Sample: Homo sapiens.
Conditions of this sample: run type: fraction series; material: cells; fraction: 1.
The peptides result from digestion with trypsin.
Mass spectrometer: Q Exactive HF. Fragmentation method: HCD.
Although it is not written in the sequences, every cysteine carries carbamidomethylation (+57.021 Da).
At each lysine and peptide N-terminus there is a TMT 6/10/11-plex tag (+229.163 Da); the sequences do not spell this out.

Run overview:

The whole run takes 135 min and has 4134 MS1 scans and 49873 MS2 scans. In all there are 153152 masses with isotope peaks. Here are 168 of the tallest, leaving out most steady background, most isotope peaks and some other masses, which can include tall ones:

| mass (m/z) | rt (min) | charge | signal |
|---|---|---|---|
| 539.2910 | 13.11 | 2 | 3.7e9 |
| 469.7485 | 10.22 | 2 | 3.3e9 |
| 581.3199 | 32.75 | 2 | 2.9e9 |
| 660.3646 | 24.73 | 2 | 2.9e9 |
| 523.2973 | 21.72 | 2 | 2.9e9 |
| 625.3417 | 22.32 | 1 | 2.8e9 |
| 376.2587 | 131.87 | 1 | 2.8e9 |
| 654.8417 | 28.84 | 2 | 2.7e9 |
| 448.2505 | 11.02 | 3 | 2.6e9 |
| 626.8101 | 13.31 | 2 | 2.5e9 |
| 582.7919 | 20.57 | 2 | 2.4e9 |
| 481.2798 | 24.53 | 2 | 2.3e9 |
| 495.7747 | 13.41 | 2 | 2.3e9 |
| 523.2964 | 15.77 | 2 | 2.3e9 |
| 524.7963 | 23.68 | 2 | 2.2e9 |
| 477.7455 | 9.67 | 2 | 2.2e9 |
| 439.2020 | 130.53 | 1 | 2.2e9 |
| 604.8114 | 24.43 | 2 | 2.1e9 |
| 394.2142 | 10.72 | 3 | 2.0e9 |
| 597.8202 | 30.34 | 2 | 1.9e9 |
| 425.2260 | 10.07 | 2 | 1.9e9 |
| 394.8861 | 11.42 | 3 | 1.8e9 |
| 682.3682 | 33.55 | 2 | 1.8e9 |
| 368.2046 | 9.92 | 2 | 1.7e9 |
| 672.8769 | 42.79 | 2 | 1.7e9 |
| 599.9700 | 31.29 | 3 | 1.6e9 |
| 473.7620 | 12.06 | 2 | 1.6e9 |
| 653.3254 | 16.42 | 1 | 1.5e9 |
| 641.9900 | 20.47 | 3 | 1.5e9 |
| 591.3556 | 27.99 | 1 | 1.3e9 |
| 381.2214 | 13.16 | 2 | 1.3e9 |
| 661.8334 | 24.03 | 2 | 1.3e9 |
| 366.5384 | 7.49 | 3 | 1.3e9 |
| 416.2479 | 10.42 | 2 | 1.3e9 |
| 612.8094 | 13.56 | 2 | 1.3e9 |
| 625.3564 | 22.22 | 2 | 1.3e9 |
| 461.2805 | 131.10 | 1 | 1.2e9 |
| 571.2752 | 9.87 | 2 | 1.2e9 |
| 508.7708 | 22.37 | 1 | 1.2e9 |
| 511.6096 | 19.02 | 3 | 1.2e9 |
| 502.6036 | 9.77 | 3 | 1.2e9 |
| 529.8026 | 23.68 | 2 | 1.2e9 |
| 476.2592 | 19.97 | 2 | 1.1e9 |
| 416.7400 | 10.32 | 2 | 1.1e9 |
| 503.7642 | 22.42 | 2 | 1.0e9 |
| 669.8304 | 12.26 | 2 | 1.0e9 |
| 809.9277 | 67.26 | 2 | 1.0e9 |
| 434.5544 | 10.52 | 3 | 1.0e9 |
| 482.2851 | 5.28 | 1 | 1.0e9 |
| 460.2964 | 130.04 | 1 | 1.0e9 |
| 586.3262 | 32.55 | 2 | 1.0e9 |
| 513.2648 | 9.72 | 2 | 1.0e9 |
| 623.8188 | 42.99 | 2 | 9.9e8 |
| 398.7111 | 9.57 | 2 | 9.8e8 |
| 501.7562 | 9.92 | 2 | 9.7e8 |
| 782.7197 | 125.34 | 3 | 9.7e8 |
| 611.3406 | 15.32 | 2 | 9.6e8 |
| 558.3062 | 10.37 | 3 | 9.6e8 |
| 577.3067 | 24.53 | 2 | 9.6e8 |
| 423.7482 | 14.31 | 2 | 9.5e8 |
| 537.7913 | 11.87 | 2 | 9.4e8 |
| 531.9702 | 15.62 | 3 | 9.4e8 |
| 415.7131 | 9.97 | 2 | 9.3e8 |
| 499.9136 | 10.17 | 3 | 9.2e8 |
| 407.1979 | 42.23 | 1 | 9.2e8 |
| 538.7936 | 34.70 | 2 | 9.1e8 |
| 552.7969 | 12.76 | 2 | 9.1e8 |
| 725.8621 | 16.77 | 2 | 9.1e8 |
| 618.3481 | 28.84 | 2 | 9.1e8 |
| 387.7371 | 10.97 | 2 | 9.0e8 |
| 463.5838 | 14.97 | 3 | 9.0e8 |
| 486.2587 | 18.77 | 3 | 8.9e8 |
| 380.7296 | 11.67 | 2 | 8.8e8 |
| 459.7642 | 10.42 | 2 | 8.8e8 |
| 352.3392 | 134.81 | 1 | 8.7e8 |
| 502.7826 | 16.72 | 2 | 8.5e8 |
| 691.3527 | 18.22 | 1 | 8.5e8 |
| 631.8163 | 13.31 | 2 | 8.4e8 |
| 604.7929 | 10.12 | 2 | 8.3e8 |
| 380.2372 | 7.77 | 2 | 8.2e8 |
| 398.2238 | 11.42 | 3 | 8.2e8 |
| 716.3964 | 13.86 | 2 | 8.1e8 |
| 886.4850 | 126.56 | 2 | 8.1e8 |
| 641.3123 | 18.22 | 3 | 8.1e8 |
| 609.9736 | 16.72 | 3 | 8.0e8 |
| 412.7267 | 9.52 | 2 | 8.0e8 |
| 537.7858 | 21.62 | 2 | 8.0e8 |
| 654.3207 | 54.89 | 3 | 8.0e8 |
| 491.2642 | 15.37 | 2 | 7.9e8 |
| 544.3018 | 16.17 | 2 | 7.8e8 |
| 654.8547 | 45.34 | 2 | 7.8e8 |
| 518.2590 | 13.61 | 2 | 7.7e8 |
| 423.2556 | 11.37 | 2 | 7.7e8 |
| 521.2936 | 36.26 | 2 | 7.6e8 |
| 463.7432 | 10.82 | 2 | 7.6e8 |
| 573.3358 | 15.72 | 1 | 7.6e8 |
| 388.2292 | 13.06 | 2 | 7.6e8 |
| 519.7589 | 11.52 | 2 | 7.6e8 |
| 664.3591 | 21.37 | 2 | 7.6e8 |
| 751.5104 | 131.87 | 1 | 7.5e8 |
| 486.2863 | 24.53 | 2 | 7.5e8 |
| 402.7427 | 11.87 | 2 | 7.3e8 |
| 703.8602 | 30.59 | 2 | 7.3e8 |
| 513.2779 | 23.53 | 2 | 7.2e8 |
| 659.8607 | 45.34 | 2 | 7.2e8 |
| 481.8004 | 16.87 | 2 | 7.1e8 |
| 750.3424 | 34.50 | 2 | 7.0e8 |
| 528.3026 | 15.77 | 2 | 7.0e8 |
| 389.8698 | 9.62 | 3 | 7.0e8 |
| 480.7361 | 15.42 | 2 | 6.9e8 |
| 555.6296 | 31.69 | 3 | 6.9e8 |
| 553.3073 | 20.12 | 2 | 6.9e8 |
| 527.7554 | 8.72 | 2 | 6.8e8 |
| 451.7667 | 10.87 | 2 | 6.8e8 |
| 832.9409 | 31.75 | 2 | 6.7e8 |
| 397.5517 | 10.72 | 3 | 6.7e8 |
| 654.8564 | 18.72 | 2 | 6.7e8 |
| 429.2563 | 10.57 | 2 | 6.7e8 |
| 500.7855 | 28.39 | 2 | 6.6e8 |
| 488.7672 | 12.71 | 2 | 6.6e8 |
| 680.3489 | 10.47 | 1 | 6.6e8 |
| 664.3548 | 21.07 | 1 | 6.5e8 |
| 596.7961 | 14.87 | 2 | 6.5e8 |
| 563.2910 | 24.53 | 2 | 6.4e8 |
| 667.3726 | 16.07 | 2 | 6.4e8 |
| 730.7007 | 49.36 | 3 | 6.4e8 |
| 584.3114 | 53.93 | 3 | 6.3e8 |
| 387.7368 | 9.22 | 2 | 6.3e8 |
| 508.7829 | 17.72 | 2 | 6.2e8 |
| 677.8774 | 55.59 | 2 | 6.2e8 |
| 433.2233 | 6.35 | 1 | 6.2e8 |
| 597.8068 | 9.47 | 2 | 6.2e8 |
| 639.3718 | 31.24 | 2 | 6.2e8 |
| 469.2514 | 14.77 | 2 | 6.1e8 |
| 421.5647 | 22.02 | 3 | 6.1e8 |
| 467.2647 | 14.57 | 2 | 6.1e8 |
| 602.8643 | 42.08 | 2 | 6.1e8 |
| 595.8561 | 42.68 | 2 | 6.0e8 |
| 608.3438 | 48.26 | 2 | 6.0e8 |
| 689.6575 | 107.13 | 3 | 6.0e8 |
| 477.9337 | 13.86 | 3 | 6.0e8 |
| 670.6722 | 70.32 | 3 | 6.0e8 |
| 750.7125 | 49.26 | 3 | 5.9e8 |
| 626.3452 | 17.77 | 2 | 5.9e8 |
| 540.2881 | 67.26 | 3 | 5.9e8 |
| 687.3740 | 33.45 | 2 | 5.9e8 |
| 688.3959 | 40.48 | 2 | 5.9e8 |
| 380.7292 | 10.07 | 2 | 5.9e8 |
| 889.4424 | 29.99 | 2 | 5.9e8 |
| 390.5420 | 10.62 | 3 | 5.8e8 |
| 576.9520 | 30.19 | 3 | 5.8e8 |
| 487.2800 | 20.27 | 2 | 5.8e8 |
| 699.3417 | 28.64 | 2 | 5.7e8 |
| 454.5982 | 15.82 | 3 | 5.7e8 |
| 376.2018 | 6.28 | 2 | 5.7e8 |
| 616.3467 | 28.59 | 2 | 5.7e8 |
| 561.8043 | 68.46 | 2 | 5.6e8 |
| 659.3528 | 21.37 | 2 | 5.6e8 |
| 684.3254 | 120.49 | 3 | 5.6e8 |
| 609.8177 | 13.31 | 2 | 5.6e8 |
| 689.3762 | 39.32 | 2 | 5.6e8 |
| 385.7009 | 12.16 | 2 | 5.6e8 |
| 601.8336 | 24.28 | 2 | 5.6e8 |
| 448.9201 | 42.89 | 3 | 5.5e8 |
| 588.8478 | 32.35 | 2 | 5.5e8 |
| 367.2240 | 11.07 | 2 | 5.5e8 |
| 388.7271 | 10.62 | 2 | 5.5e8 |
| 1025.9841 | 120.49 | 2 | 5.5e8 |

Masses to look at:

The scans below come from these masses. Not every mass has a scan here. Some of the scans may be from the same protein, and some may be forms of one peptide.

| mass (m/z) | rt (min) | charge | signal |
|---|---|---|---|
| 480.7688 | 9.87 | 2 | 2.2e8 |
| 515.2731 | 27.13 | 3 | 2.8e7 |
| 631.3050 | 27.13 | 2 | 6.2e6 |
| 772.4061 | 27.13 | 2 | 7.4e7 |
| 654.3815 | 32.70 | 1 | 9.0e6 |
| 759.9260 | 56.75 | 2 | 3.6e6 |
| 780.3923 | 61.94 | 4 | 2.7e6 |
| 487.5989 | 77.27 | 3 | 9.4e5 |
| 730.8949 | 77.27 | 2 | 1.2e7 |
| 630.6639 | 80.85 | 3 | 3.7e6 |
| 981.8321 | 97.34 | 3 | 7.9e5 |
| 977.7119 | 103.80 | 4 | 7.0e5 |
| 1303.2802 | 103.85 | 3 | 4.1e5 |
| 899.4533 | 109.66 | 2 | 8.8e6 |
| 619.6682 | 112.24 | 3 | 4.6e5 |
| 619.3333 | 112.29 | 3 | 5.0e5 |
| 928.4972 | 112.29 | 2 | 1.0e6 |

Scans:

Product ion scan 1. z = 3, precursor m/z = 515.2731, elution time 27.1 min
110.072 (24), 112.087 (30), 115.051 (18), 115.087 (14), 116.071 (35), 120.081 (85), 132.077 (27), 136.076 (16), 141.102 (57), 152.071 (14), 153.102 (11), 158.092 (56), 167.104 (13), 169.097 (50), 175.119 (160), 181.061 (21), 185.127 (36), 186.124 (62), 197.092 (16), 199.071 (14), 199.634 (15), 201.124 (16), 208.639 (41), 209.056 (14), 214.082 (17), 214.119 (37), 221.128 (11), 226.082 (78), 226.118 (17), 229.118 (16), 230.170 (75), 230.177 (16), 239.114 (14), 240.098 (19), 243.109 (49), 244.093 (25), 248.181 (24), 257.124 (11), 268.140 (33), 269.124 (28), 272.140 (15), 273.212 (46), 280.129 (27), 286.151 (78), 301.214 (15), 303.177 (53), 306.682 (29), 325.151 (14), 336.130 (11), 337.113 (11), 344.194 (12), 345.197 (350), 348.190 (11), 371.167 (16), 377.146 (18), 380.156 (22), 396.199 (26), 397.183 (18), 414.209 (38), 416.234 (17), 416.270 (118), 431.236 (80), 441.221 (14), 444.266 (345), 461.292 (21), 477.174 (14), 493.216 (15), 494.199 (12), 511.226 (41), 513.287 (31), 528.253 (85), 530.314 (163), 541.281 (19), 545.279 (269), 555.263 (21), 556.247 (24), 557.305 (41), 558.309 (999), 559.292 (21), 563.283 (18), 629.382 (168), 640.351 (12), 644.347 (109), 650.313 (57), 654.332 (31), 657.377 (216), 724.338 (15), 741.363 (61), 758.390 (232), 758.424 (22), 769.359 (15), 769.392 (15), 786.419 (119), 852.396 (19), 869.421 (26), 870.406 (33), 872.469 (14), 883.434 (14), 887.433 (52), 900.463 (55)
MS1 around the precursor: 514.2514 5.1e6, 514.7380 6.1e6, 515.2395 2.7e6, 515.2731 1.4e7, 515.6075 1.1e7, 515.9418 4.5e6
Match: DVNVENVNQQR - near certain, 99%
Peak identities: 175.119 y1, 303.177 y2, 431.236 y3, 545.279 y4, 644.347 y5, 758.390 y6, 887.433 y7, 345.197 b1, 444.266 b2, 558.309 b3, 657.377 b4, 786.419 b5, 900.463 b6, 158.092 y1-NH3, 286.151 y2-NH3, 414.209 y3-NH3, 528.253 y4-NH3, 741.363 y6-NH3, 869.421 y7-H2O, 870.406 y7-NH3, 541.281 b3-NH3, 640.351 b4-NH3, 769.392 b5-NH3, 883.434 b6-NH3, 416.270 a2, 530.314 a3, 629.382 a4, 758.424 a5, 872.469 a6, 186.124 VN-CO internal, 201.124 VE-CO internal, 214.119 VN internal, 226.082 EN-H2O internal, 229.118 VE internal, 243.109 NQ internal, 244.093 EN internal, 257.124 QQ internal, 371.167 NQQ internal, 112.087 immonium R-NH3, 230.170 cleaved tag

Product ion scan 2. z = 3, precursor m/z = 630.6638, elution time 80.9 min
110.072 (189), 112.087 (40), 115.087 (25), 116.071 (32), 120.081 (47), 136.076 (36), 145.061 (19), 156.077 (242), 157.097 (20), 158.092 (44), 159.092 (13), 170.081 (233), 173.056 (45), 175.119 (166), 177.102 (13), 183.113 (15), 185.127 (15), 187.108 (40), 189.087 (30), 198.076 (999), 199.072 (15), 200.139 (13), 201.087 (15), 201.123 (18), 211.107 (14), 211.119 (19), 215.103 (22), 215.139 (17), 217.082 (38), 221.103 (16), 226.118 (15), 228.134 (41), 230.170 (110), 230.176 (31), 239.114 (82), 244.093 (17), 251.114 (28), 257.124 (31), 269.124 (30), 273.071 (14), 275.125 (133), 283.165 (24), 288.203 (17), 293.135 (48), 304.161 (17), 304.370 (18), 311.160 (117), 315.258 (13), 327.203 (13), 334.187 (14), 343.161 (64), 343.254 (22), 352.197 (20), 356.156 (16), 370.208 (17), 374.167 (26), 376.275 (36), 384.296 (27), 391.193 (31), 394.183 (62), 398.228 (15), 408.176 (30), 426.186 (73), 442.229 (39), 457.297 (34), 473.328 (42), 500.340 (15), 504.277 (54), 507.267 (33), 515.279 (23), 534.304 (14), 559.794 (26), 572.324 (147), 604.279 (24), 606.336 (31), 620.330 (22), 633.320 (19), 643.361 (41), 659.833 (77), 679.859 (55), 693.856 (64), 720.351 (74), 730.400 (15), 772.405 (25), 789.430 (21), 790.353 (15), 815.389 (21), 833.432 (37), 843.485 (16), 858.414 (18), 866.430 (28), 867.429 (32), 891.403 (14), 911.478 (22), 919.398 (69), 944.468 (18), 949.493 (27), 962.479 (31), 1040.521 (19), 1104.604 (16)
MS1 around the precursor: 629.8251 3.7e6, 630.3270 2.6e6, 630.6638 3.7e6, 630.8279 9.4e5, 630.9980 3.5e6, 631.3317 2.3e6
Match: LNDAERELSEISER - near certain, 99%
Peak identities: 175.119 y1, 304.161 y2, 391.193 y3, 504.277 y4, 633.320 y5, 720.351 y6, 833.432 y7, 962.479 y8, 559.794 y9++, 659.833 y11++, 343.254 b1, 457.297 b2, 572.324 b3, 643.361 b4, 772.405 b5, 693.856 b10++, 158.092 y1-NH3, 374.167 y3-NH3, 944.468 y8-H2O, 911.478 b6-NH3, 1040.521 b7-NH3, 620.330 b9-H2O++, 315.258 a1, 112.087 immonium R-NH3, 230.170 cleaved tag

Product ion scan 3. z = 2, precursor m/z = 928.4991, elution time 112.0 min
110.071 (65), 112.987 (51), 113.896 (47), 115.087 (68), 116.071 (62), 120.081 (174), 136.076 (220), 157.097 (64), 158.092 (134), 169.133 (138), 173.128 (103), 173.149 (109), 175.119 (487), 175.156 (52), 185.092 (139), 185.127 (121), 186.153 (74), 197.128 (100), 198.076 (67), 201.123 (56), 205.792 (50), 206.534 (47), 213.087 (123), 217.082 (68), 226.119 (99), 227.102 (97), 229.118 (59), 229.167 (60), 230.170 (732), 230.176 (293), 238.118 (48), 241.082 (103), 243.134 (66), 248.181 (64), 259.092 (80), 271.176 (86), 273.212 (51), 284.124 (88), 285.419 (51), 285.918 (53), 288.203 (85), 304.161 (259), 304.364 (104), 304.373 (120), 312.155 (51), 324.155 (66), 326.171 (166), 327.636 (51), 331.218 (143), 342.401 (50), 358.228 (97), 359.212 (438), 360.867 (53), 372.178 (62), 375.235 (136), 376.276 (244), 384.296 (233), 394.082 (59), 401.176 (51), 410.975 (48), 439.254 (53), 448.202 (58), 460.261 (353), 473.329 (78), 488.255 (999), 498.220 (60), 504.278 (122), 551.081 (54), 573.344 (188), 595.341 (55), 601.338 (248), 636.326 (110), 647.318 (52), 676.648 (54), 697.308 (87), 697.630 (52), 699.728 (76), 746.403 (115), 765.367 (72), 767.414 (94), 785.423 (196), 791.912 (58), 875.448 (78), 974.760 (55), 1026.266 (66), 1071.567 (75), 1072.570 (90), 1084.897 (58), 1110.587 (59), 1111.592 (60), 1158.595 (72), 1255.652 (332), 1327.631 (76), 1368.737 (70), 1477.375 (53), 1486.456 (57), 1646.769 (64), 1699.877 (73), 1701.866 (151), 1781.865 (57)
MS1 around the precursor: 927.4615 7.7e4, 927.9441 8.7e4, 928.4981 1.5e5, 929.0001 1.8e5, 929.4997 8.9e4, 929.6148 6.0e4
Match: EELPSPVELEESLR - near certain, 99%
Peak identities: 175.119 y1, 288.203 y2, 375.235 y3, 504.278 y4, 746.403 y6, 875.448 y7, 1071.567 y9, 1158.595 y10, 1255.652 y11, 1368.737 y12, 359.212 b1, 488.255 b2, 601.338 b3, 785.423 b5, 1110.587 b8, 158.092 y1-NH3, 271.176 y2-NH3, 767.414 b5-H2O, 331.218 a1, 460.261 a2, 573.344 a3, 326.171 PVE internal, 372.178 ELE internal, 439.254 PVEL internal, 230.170 cleaved tag, 1072.570 y9 isotope, 1111.592 b8 isotope

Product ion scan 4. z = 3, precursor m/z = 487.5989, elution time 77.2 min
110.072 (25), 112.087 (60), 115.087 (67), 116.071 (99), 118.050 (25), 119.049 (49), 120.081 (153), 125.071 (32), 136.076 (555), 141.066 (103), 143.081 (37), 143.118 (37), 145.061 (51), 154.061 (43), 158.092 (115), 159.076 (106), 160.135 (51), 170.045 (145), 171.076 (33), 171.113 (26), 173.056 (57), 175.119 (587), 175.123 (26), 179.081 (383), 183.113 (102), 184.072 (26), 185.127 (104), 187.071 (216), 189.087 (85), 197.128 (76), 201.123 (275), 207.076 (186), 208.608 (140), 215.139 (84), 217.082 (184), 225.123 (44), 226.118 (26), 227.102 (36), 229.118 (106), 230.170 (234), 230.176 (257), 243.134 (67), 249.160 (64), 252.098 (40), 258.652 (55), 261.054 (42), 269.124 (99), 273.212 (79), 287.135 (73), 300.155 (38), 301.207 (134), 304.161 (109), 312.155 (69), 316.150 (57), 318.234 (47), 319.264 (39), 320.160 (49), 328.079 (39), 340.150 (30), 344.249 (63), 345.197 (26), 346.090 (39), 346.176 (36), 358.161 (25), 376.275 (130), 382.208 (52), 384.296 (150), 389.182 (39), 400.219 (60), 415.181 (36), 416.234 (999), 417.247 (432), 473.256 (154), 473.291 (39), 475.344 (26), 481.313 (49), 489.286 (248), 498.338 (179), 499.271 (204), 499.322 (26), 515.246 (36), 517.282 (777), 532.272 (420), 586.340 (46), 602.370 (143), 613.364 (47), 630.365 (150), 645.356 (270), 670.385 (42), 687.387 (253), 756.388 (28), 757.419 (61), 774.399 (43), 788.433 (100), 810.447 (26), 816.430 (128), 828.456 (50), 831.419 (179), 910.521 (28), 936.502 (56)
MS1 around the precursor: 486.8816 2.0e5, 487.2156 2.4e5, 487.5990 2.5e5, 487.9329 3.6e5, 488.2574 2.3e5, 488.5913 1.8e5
Match: ADTLGELDLER - near certain, 99%
Peak identities: 175.119 y1, 304.161 y2, 417.247 y3, 532.272 y4, 645.356 y5, 774.399 y6, 831.419 y7, 301.207 b1, 416.234 b2, 517.282 b3, 630.365 b4, 687.387 b5, 816.430 b6, 158.092 y1-NH3, 287.135 y2-NH3, 400.219 y3-NH3, 515.246 y4-NH3, 756.388 y6-H2O, 499.271 b3-H2O, 273.212 a1, 489.286 a3, 602.370 a4, 788.433 a6, 143.118 LG-CO internal, 159.076 GE-CO internal, 171.113 LG internal, 187.071 GE internal, 189.087 DT-CO internal, 197.128 TL-H2O internal, 201.123 LD-CO internal, 215.139 TL internal, 217.082 DT internal, 225.123 EL-H2O internal, 229.118 LD internal, 243.134 EL internal, 300.155 LGE internal, 340.150 ELD-H2O internal, 358.161 ELD internal, 415.181 GELD internal, 112.087 immonium R-NH3, 230.170 cleaved tag

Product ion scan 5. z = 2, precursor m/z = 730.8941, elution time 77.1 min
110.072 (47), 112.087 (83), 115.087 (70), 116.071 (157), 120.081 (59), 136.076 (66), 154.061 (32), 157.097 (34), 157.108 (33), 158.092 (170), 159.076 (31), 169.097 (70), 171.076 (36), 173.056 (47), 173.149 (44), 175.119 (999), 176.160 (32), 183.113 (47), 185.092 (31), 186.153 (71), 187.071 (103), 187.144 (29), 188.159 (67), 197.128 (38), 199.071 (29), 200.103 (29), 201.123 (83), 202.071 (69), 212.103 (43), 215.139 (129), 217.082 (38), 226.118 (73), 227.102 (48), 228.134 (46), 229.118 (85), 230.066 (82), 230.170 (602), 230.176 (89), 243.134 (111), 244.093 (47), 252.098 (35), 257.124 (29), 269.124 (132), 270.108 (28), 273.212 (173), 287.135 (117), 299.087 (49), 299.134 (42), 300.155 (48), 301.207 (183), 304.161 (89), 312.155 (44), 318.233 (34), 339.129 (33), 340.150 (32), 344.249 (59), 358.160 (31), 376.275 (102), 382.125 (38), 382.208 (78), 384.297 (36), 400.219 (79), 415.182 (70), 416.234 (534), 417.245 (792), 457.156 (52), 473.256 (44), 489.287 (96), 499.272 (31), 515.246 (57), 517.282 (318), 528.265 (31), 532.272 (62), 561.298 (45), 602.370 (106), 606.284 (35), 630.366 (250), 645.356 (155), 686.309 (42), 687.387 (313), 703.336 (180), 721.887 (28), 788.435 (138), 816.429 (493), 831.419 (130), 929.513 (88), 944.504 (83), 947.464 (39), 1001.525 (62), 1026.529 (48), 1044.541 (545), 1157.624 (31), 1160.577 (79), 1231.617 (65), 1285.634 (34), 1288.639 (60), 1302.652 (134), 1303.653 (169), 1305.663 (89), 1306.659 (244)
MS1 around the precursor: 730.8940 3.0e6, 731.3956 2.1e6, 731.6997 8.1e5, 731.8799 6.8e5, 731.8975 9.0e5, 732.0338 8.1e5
The same neutral mass as scan 4, in a different charge state and at about the same time. Shared peaks include scan 4's b5, b6, y1, y2, y3, y4, y5 and y7.
Match: ADTLGELDLER - near certain, 99%
Peak identities: 175.119 y1, 304.161 y2, 417.245 y3, 532.272 y4, 645.356 y5, 831.419 y7, 944.504 y8, 1160.577 y10, 301.207 b1, 416.234 b2, 517.282 b3, 630.366 b4, 687.387 b5, 816.429 b6, 929.513 b7, 1044.541 b8, 1157.624 b9, 157.108 y1-H2O, 158.092 y1-NH3, 287.135 y2-NH3, 400.219 y3-NH3, 515.246 y4-NH3, 499.272 b3-H2O, 1026.529 b8-H2O, 273.212 a1, 489.287 a3, 602.370 a4, 788.435 a6, 721.887 prec-H2O++, 159.076 GE-CO internal, 187.071 GE internal, 187.144 TL-CO internal, 197.128 TL-H2O internal, 199.071 DT-H2O internal, 201.123 LD-CO internal, 215.139 TL internal, 217.082 DT internal, 229.118 LD internal, 243.134 EL internal, 300.155 LGE internal, 340.150 ELD-H2O internal, 358.160 ELD internal, 415.182 GELD internal, 112.087 immonium R-NH3, 230.170 cleaved tag

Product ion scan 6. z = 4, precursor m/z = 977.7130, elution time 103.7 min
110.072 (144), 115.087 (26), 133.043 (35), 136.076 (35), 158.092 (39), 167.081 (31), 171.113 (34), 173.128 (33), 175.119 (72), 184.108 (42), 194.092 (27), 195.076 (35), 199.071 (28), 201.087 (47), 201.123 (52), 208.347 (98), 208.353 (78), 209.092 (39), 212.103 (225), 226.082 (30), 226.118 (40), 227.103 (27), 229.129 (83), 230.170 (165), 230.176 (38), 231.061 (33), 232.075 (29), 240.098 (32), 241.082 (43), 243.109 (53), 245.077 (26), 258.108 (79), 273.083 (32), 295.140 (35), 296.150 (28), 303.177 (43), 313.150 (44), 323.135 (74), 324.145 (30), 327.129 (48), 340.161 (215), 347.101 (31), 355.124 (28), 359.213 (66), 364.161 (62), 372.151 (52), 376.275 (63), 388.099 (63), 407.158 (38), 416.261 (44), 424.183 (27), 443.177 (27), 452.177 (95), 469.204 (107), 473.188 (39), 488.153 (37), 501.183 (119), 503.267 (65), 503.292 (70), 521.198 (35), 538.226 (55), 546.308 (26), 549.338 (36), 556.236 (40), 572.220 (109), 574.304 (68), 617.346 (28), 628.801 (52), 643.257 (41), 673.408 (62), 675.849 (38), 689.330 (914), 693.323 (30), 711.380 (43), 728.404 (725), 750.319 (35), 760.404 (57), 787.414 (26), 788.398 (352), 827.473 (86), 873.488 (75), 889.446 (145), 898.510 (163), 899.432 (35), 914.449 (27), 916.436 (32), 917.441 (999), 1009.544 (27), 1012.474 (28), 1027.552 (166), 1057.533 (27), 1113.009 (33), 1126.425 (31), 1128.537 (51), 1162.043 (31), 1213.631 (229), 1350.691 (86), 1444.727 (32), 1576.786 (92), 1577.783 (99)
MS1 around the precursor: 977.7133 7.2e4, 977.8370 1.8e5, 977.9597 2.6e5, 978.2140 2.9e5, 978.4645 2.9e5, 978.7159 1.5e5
Match: EGSADVEPNQESLVAEACDTPEHWEAVPQSLAGR - near certain, 99%
Peak identities: 175.119 y1, 303.177 y3, 416.261 y4, 503.292 y5, 728.404 y7, 827.473 y8, 898.510 y9, 1027.552 y10, 1213.631 y11, 1350.691 y12, 675.849 y12++, 1576.786 y14, 1012.474 y18++, 1162.043 y21++, 359.213 b1, 503.267 b3, 574.304 b4, 689.330 b5, 788.398 b6, 917.441 b7, 1128.537 b9, 158.092 y1-NH3, 711.380 y7-NH3, 1009.544 y10-H2O, 899.432 b7-H2O, 546.308 a4, 760.404 a6, 889.446 a7, 171.113 VA internal, 173.128 SL-CO internal, 184.108 PN-CO internal, 201.087 AE internal, 201.123 SL internal, 209.092 EP-H2O internal, 212.103 PN internal, 226.118 PQ internal, 227.103 EP internal, 232.075 AC internal, 240.098 QE-H2O internal, 243.109 NQ internal, 258.108 QE internal, 295.140 PQS-H2O internal, 296.150 HW-CO internal, 313.150 PQS internal, 324.145 HW internal, 340.161 PNQ internal, 347.101 ACD internal, 364.161 PEH internal, 372.151 NQE internal, 443.177 DTPE internal, 469.204 EPNQ internal, 556.236 PNQES internal, 750.319 PEHWEA internal, 110.072 immonium H, 133.043 immonium C(cam), 230.170 cleaved tag, 1577.783 y14 isotope

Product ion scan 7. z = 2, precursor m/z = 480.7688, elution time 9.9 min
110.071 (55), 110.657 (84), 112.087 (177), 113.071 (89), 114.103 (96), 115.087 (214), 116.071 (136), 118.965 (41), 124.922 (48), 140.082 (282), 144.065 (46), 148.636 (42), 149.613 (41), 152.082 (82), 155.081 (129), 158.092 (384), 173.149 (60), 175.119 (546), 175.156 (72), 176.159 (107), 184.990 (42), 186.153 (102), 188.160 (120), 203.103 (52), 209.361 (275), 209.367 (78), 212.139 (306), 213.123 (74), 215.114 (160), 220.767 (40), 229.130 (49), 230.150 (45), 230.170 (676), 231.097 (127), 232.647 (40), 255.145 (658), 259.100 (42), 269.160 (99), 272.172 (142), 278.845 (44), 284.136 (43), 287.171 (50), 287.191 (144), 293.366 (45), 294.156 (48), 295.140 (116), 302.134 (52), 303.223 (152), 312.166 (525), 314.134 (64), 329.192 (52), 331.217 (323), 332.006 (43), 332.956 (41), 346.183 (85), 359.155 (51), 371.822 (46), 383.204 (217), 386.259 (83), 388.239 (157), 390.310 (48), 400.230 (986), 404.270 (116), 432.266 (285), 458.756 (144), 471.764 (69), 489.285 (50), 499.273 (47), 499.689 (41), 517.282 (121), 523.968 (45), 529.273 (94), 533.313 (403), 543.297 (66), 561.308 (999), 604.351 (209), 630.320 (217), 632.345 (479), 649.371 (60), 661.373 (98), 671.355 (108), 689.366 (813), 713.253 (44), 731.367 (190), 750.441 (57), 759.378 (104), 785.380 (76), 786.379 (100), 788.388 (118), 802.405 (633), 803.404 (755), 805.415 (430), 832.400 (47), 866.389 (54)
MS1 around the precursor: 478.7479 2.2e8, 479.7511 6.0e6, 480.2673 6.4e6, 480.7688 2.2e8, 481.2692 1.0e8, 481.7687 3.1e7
Match: TTEAGPR - near certain, 99%
Peak identities: 175.119 y1, 272.172 y2, 329.192 y3, 400.230 y4, 529.273 y5, 630.320 y6, 331.217 b1, 432.266 b2, 561.308 b3, 632.345 b4, 689.366 b5, 158.092 y1-NH3, 255.145 y2-NH3, 312.166 y3-NH3, 383.204 y4-NH3, 543.297 b3-H2O, 671.355 b5-H2O, 303.223 a1, 404.270 a2, 533.313 a3, 604.351 a4, 661.373 a5, 471.764 prec-H2O++, 155.081 GP internal, 203.103 TE-CO internal, 231.097 TE internal, 302.134 TEA internal, 359.155 TEAG internal, 112.087 immonium R-NH3, 230.170 cleaved tag

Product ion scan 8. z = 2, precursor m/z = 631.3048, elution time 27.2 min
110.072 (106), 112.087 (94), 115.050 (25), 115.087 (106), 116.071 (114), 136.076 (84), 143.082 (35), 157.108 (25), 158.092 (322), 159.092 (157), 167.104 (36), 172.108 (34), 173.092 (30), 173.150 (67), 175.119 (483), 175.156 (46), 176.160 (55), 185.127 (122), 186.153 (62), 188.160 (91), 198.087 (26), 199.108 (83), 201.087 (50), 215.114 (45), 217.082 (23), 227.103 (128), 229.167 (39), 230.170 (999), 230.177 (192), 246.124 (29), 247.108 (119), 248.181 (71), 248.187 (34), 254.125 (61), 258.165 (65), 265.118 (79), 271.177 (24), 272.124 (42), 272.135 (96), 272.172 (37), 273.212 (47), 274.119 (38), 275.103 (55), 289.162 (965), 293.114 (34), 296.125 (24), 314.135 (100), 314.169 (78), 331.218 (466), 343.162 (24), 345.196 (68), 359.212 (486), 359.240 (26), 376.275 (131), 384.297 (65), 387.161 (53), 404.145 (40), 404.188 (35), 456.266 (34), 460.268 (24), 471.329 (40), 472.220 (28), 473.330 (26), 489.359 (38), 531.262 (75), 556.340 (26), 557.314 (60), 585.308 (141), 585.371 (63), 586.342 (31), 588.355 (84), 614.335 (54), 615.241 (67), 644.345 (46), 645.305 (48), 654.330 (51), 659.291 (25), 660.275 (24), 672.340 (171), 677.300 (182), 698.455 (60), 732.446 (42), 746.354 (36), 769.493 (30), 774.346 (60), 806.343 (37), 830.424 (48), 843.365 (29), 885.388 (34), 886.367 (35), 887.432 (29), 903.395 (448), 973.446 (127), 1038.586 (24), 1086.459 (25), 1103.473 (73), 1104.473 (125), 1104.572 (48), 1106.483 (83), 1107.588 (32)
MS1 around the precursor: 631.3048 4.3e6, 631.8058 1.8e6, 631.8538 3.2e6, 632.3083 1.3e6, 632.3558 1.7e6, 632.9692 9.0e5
Match: EPESWDGGR - near certain, 99%
Peak identities: 175.119 y1, 289.162 y3, 404.188 y4, 677.300 y6, 806.343 y7, 903.395 y8, 359.212 b1, 456.266 b2, 585.308 b3, 672.340 b4, 973.446 b6, 157.108 y1-H2O, 158.092 y1-NH3, 215.114 y2-NH3, 272.135 y3-NH3, 387.161 y4-NH3, 659.291 y6-H2O, 660.275 y6-NH3, 885.388 y8-H2O, 886.367 y8-NH3, 654.330 b4-H2O, 331.218 a1, 557.314 a3, 644.345 a4, 115.050 GG internal, 199.108 PE-CO internal, 217.082 ES internal, 227.103 PE internal, 246.124 SW-CO internal, 274.119 SW internal, 296.125 PES-H2O internal, 314.135 PES internal, 615.241 PESWD internal, 112.087 immonium R-NH3, 159.092 immonium W, 230.170 cleaved tag

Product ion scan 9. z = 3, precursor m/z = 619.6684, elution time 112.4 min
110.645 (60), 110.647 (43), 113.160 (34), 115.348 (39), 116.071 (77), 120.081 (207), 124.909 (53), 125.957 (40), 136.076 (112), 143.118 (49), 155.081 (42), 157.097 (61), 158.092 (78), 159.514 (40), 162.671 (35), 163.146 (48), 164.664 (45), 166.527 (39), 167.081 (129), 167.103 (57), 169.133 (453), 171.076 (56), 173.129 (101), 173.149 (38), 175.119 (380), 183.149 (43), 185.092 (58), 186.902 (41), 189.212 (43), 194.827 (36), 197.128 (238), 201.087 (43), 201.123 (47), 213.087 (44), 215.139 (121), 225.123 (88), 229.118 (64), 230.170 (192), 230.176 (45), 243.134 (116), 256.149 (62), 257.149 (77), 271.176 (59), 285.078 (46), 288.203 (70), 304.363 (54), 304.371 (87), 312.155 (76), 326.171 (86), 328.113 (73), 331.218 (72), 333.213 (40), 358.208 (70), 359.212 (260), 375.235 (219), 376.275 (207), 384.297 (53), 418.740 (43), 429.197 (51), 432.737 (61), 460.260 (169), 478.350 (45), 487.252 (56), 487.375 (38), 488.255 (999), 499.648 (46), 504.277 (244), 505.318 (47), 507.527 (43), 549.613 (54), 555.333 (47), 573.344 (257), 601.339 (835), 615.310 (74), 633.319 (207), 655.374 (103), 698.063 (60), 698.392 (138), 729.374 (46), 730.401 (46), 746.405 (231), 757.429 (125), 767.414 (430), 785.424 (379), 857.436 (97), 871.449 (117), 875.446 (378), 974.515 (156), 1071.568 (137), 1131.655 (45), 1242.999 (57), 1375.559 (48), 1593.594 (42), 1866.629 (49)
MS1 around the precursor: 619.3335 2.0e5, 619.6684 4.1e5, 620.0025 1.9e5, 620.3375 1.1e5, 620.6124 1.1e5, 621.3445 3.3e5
Match: EELPSPVELEESLR with an M+1 precursor - near certain, 99%
Peak identities: 175.119 y1, 288.203 y2, 375.235 y3, 504.277 y4, 633.319 y5, 746.405 y6, 875.446 y7, 974.515 y8, 1071.568 y9, 359.212 b1, 488.255 b2, 601.339 b3, 698.392 b4, 785.424 b5, 158.092 y1-NH3, 271.176 y2-NH3, 358.208 y3-NH3, 487.252 y4-NH3, 615.310 y5-H2O, 729.374 y6-NH3, 857.436 y7-H2O, 767.414 b5-H2O, 331.218 a1, 460.260 a2, 573.344 a3, 757.429 a5, 157.097 PS-CO internal, 167.081 PS-H2O internal, 169.133 PV-CO internal, 173.129 SL-CO internal, 185.092 PS internal, 197.128 PV internal, 201.123 SL internal, 215.139 EL-CO internal, 225.123 EL-H2O internal, 229.118 VE internal, 243.134 EL internal, 326.171 PVE internal, 230.170 cleaved tag

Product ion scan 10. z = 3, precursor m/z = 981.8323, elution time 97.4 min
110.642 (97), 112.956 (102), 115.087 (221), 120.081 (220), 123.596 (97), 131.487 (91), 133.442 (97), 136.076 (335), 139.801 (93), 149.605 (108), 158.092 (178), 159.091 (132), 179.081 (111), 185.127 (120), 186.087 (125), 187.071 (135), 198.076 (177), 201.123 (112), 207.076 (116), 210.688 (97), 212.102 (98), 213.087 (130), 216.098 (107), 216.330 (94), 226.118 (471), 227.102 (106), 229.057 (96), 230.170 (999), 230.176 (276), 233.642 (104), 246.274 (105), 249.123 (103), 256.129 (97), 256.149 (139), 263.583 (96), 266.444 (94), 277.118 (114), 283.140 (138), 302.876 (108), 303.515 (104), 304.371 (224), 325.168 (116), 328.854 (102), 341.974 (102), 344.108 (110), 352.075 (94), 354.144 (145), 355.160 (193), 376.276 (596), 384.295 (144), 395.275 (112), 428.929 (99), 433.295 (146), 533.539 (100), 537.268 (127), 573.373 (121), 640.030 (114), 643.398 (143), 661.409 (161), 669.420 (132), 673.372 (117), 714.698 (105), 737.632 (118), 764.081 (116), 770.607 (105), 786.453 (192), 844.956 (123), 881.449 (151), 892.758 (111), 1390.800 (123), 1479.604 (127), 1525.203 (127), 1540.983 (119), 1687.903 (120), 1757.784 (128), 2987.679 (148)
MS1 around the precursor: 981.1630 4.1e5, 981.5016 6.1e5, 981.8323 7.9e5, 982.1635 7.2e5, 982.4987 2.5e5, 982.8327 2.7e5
Match: no reliable match

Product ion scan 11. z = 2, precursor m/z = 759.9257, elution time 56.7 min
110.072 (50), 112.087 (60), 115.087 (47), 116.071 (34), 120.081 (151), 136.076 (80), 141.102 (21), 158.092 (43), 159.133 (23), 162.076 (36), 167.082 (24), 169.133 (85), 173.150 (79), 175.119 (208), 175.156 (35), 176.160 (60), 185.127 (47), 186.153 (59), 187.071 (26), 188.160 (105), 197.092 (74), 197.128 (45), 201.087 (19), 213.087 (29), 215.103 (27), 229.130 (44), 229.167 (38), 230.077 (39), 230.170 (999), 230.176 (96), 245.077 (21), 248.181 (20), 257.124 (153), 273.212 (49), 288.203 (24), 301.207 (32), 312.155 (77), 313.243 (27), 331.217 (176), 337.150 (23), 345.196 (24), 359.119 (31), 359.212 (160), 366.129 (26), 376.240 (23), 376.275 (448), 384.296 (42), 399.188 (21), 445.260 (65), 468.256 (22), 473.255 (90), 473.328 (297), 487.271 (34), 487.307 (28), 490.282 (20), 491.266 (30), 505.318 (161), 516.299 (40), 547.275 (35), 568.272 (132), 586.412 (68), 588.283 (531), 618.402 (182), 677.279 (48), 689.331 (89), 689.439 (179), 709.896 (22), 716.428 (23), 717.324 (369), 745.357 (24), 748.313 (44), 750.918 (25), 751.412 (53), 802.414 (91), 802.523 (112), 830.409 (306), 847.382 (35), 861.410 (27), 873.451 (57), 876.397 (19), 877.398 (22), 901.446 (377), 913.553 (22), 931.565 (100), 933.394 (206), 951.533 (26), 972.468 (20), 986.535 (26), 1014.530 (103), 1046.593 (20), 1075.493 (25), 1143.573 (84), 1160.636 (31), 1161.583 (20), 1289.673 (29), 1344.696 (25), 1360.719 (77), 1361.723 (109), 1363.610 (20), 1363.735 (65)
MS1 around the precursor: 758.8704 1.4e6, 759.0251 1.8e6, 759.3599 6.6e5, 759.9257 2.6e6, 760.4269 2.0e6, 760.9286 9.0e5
Match: ENDELALEK - near certain, 99%
Peak identities: 376.275 y1, 505.318 y2, 618.402 y3, 689.439 y4, 802.523 y5, 931.565 y6, 1046.593 y7, 1160.636 y8, 359.212 b1, 473.255 b2, 588.283 b3, 717.324 b4, 830.409 b5, 901.446 b6, 1014.530 b7, 1143.573 b8, 487.307 y2-H2O, 913.553 y6-H2O, 331.217 a1, 445.260 a2, 689.331 a4, 802.414 a5, 873.451 a6, 986.535 a7, 750.918 prec-H2O++, 751.412 prec-NH3++, 185.127 LA internal, 230.077 ND internal, 245.077 DE internal, 359.119 NDE internal, 230.170 cleaved tag

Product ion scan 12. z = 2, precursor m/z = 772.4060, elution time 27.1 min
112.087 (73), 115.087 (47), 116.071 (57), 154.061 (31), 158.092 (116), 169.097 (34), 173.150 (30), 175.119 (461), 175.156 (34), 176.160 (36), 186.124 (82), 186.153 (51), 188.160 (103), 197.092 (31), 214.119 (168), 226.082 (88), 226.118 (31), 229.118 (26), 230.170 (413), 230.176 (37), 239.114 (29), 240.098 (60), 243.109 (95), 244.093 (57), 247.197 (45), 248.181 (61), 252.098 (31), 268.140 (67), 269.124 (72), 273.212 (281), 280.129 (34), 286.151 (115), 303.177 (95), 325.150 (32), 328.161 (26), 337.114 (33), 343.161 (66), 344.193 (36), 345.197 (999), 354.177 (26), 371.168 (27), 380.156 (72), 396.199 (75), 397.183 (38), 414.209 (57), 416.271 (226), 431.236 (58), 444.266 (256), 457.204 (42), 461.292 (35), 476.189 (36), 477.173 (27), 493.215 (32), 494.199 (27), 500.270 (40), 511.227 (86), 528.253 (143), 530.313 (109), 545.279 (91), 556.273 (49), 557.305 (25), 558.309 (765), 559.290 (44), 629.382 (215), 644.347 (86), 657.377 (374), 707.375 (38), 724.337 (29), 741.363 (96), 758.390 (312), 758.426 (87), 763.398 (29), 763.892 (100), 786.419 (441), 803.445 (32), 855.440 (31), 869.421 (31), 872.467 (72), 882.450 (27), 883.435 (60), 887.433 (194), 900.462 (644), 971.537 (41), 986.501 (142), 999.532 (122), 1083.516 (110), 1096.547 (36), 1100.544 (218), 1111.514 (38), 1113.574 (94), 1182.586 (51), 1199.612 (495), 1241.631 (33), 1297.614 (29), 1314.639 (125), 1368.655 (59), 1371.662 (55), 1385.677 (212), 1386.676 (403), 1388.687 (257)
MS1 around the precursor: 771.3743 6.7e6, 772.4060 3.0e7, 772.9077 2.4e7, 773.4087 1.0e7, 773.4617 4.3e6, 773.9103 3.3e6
Same neutral mass as scan 1, in a different charge state and at about the same time. Shared peaks include scan 1's b6, y1, y2, y3, y4, y5, y6 and y7.
Match: DVNVENVNQQR - near certain, 99%
Peak identities: 175.119 y1, 303.177 y2, 431.236 y3, 545.279 y4, 644.347 y5, 758.390 y6, 887.433 y7, 986.501 y8, 1100.544 y9, 1199.612 y10, 345.197 b1, 444.266 b2, 558.309 b3, 657.377 b4, 786.419 b5, 900.462 b6, 999.532 b7, 1113.574 b8, 1241.631 b9, 158.092 y1-NH3, 286.151 y2-NH3, 414.209 y3-NH3, 528.253 y4-NH3, 741.363 y6-NH3, 869.421 y7-H2O, 1083.516 y9-NH3, 1182.586 y10-NH3, 882.450 b6-H2O, 883.435 b6-NH3, 1096.547 b8-NH3, 416.271 a2, 530.313 a3, 629.382 a4, 758.426 a5, 872.467 a6, 971.537 a7, 763.398 prec-H2O++, 763.892 prec-NH3++, 186.124 VN-CO internal, 214.119 VN internal, 226.082 EN-H2O internal, 229.118 VE internal, 243.109 NQ internal, 244.093 EN internal, 325.150 NVE-H2O internal, 328.161 NVN internal, 343.161 NVE internal, 371.168 NQQ internal, 457.204 NVEN internal, 112.087 immonium R-NH3, 230.170 cleaved tag

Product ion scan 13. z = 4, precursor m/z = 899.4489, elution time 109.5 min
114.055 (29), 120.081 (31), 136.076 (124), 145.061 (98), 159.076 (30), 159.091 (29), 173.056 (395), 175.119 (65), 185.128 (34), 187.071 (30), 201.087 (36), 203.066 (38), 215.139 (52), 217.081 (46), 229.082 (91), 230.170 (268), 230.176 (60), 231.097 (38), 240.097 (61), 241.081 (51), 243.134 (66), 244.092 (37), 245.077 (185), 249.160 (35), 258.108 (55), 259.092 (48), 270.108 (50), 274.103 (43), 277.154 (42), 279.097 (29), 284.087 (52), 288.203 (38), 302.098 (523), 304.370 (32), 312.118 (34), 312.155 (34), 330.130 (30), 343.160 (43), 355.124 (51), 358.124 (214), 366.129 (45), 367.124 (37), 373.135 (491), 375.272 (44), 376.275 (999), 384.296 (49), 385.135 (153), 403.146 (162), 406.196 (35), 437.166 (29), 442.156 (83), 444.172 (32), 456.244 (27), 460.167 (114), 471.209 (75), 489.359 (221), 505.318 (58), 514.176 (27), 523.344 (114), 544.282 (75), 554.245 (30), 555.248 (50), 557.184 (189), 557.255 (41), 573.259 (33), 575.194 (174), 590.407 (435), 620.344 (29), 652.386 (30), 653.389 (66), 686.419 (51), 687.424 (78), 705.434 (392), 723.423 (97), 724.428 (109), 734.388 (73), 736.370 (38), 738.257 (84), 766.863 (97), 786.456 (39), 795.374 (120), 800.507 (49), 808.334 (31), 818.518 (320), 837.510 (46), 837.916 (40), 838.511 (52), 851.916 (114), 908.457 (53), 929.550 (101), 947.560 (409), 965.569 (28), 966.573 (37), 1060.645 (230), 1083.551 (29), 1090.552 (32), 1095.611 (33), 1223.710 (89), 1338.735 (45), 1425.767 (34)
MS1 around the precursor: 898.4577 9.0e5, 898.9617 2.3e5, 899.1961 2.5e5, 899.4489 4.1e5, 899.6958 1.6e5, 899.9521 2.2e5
Match: GEGTLREDVCADGLLGEEQMIEQVNDEK with an M+2 precursor - very likely, 90%
Peak identities: 376.275 y1, 505.318 y2, 620.344 y3, 734.388 y4, 1090.552 y7, 544.282 b8++, 766.863 b12++, 795.374 b13++, 851.916 b14++, 908.457 b15++, 230.170 cleaved tag

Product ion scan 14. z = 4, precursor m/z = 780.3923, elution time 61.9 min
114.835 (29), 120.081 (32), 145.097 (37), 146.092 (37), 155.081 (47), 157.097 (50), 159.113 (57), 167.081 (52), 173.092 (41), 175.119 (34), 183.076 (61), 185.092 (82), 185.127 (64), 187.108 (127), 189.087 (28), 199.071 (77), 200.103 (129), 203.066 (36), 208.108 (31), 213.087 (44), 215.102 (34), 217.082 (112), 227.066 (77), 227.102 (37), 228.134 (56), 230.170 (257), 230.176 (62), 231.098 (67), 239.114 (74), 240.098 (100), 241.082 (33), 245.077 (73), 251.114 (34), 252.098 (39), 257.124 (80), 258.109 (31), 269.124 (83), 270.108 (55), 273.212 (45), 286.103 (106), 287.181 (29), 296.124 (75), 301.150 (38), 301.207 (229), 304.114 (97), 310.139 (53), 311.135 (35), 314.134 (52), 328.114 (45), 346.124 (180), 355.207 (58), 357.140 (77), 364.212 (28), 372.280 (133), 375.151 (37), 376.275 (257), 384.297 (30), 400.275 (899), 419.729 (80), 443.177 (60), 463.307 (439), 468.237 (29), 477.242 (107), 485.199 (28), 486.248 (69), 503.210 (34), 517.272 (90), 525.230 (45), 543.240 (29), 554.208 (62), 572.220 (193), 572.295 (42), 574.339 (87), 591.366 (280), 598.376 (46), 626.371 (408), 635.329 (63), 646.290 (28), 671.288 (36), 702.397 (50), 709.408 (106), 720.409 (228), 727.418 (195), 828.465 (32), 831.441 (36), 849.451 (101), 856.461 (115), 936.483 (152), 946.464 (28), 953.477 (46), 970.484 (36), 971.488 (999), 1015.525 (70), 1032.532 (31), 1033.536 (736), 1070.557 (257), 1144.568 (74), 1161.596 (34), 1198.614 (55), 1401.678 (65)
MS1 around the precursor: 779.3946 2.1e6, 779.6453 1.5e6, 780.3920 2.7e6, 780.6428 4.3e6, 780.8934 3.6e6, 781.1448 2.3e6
Match: AVPETEDVQASVSDTAQQPSEEQSK - near certain, 99%
Peak identities: 376.275 y1, 463.307 y2, 591.366 y3, 720.409 y4, 849.451 y5, 936.483 y6, 1033.536 y7, 517.272 y7++, 1161.596 y8, 301.207 b1, 400.275 b2, 626.371 b4, 727.418 b5, 856.461 b6, 971.488 b7, 1070.557 b8, 1198.614 b9, 574.339 y3-NH3, 287.181 y3-H2O++, 702.397 y4-H2O, 831.441 y5-H2O, 1015.525 y7-H2O, 1144.568 y8-NH3, 572.295 y8-H2O++, 709.408 b5-H2O, 953.477 b7-H2O, 273.212 a1, 372.280 a2, 598.376 a4, 828.465 a6, 145.097 TA-CO internal, 155.081 TA-H2O internal, 157.097 PS-CO internal, 159.113 SV-CO internal, 167.081 PS-H2O internal, 173.092 TA internal, 185.092 PS internal, 187.108 SV internal, 189.087 DT-CO internal, 199.071 DT-H2O internal, 200.103 QA internal, 203.066 SD internal, 213.087 ET-H2O internal, 215.102 DV internal, 217.082 DT internal, 227.066 ED-H2O internal, 227.102 PE internal, 228.134 VQ internal, 231.098 ET internal, 240.098 EQ-H2O internal, 245.077 ED internal, 257.124 QQ internal, 258.109 EQ internal, 286.103 SDT-H2O internal, 296.124 PSE-H2O internal, 301.150 TAQ internal, 304.114 SDT internal, 314.134 PSE internal, 328.114 TED-H2O internal, 346.124 TED internal, 375.151 SDTA internal, 443.177 PSEE internal, 572.220 PETED internal, 671.288 PETEDV internal, 230.170 cleaved tag

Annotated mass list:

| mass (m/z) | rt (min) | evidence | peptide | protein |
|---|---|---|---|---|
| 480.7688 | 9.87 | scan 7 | TTEAGPR | MTTP |
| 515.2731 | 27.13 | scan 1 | DVNVENVNQQR | MTTP |
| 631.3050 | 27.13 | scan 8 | EPESWDGGR | ARHGEF5 (or a close relative) |
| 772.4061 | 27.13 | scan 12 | DVNVENVNQQR | MTTP |
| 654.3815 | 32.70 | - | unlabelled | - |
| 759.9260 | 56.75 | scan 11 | ENDELALEK | ARHGEF5 |
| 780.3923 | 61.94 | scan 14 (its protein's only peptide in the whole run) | AVPETEDVQASVSDTAQQPSEEQSK | ZFAND6 (rests on one peptide) |
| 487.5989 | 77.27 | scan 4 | ADTLGELDLER | ACOT1 (or a close relative) |
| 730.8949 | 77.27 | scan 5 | ADTLGELDLER | ACOT1 (or a close relative) |
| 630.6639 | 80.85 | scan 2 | LNDAERELSEISER | SLC4A1AP |
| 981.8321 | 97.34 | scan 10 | unlabelled | - |
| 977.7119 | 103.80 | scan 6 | EGSADVEPNQESLVAEACDTPEHWEAVPQSLAGR | ARHGEF5 (or a close relative) |
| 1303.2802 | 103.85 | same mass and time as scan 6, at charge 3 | EGSADVEPNQESLVAEACDTPEHWEAVPQSLAGR | ARHGEF5 (or a close relative) |
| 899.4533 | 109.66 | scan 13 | GEGTLREDVCADGLLGEEQMIEQVNDEK with an M+2 precursor | ARHGEF5 (or a close relative) |
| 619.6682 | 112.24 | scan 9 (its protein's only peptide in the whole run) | EELPSPVELEESLR with an M+1 precursor | IQGAP3 (rests on one peptide) |
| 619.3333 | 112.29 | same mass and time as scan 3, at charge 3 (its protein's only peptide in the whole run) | EELPSPVELEESLR | IQGAP3 (rests on one peptide) |
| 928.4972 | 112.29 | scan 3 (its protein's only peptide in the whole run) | EELPSPVELEESLR | IQGAP3 (rests on one peptide) |

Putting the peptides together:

- Scans 1, 7 and 12: 2 peptides of Microsomal triglyceride transfer protein large subunit (MTTP, P55157). These scans cover residues 86-96 and 260-266 of its 894 residues.
- Scans 6, 8, 11 and 13: 4 peptides of Rho guanine nucleotide exchange factor 5 (ARHGEF5, Q12774). These scans cover residues 81-114, 242-269, 378-386 and 1525-1533 of its 1597 residues. 3 of the peptides could also come from a close relative.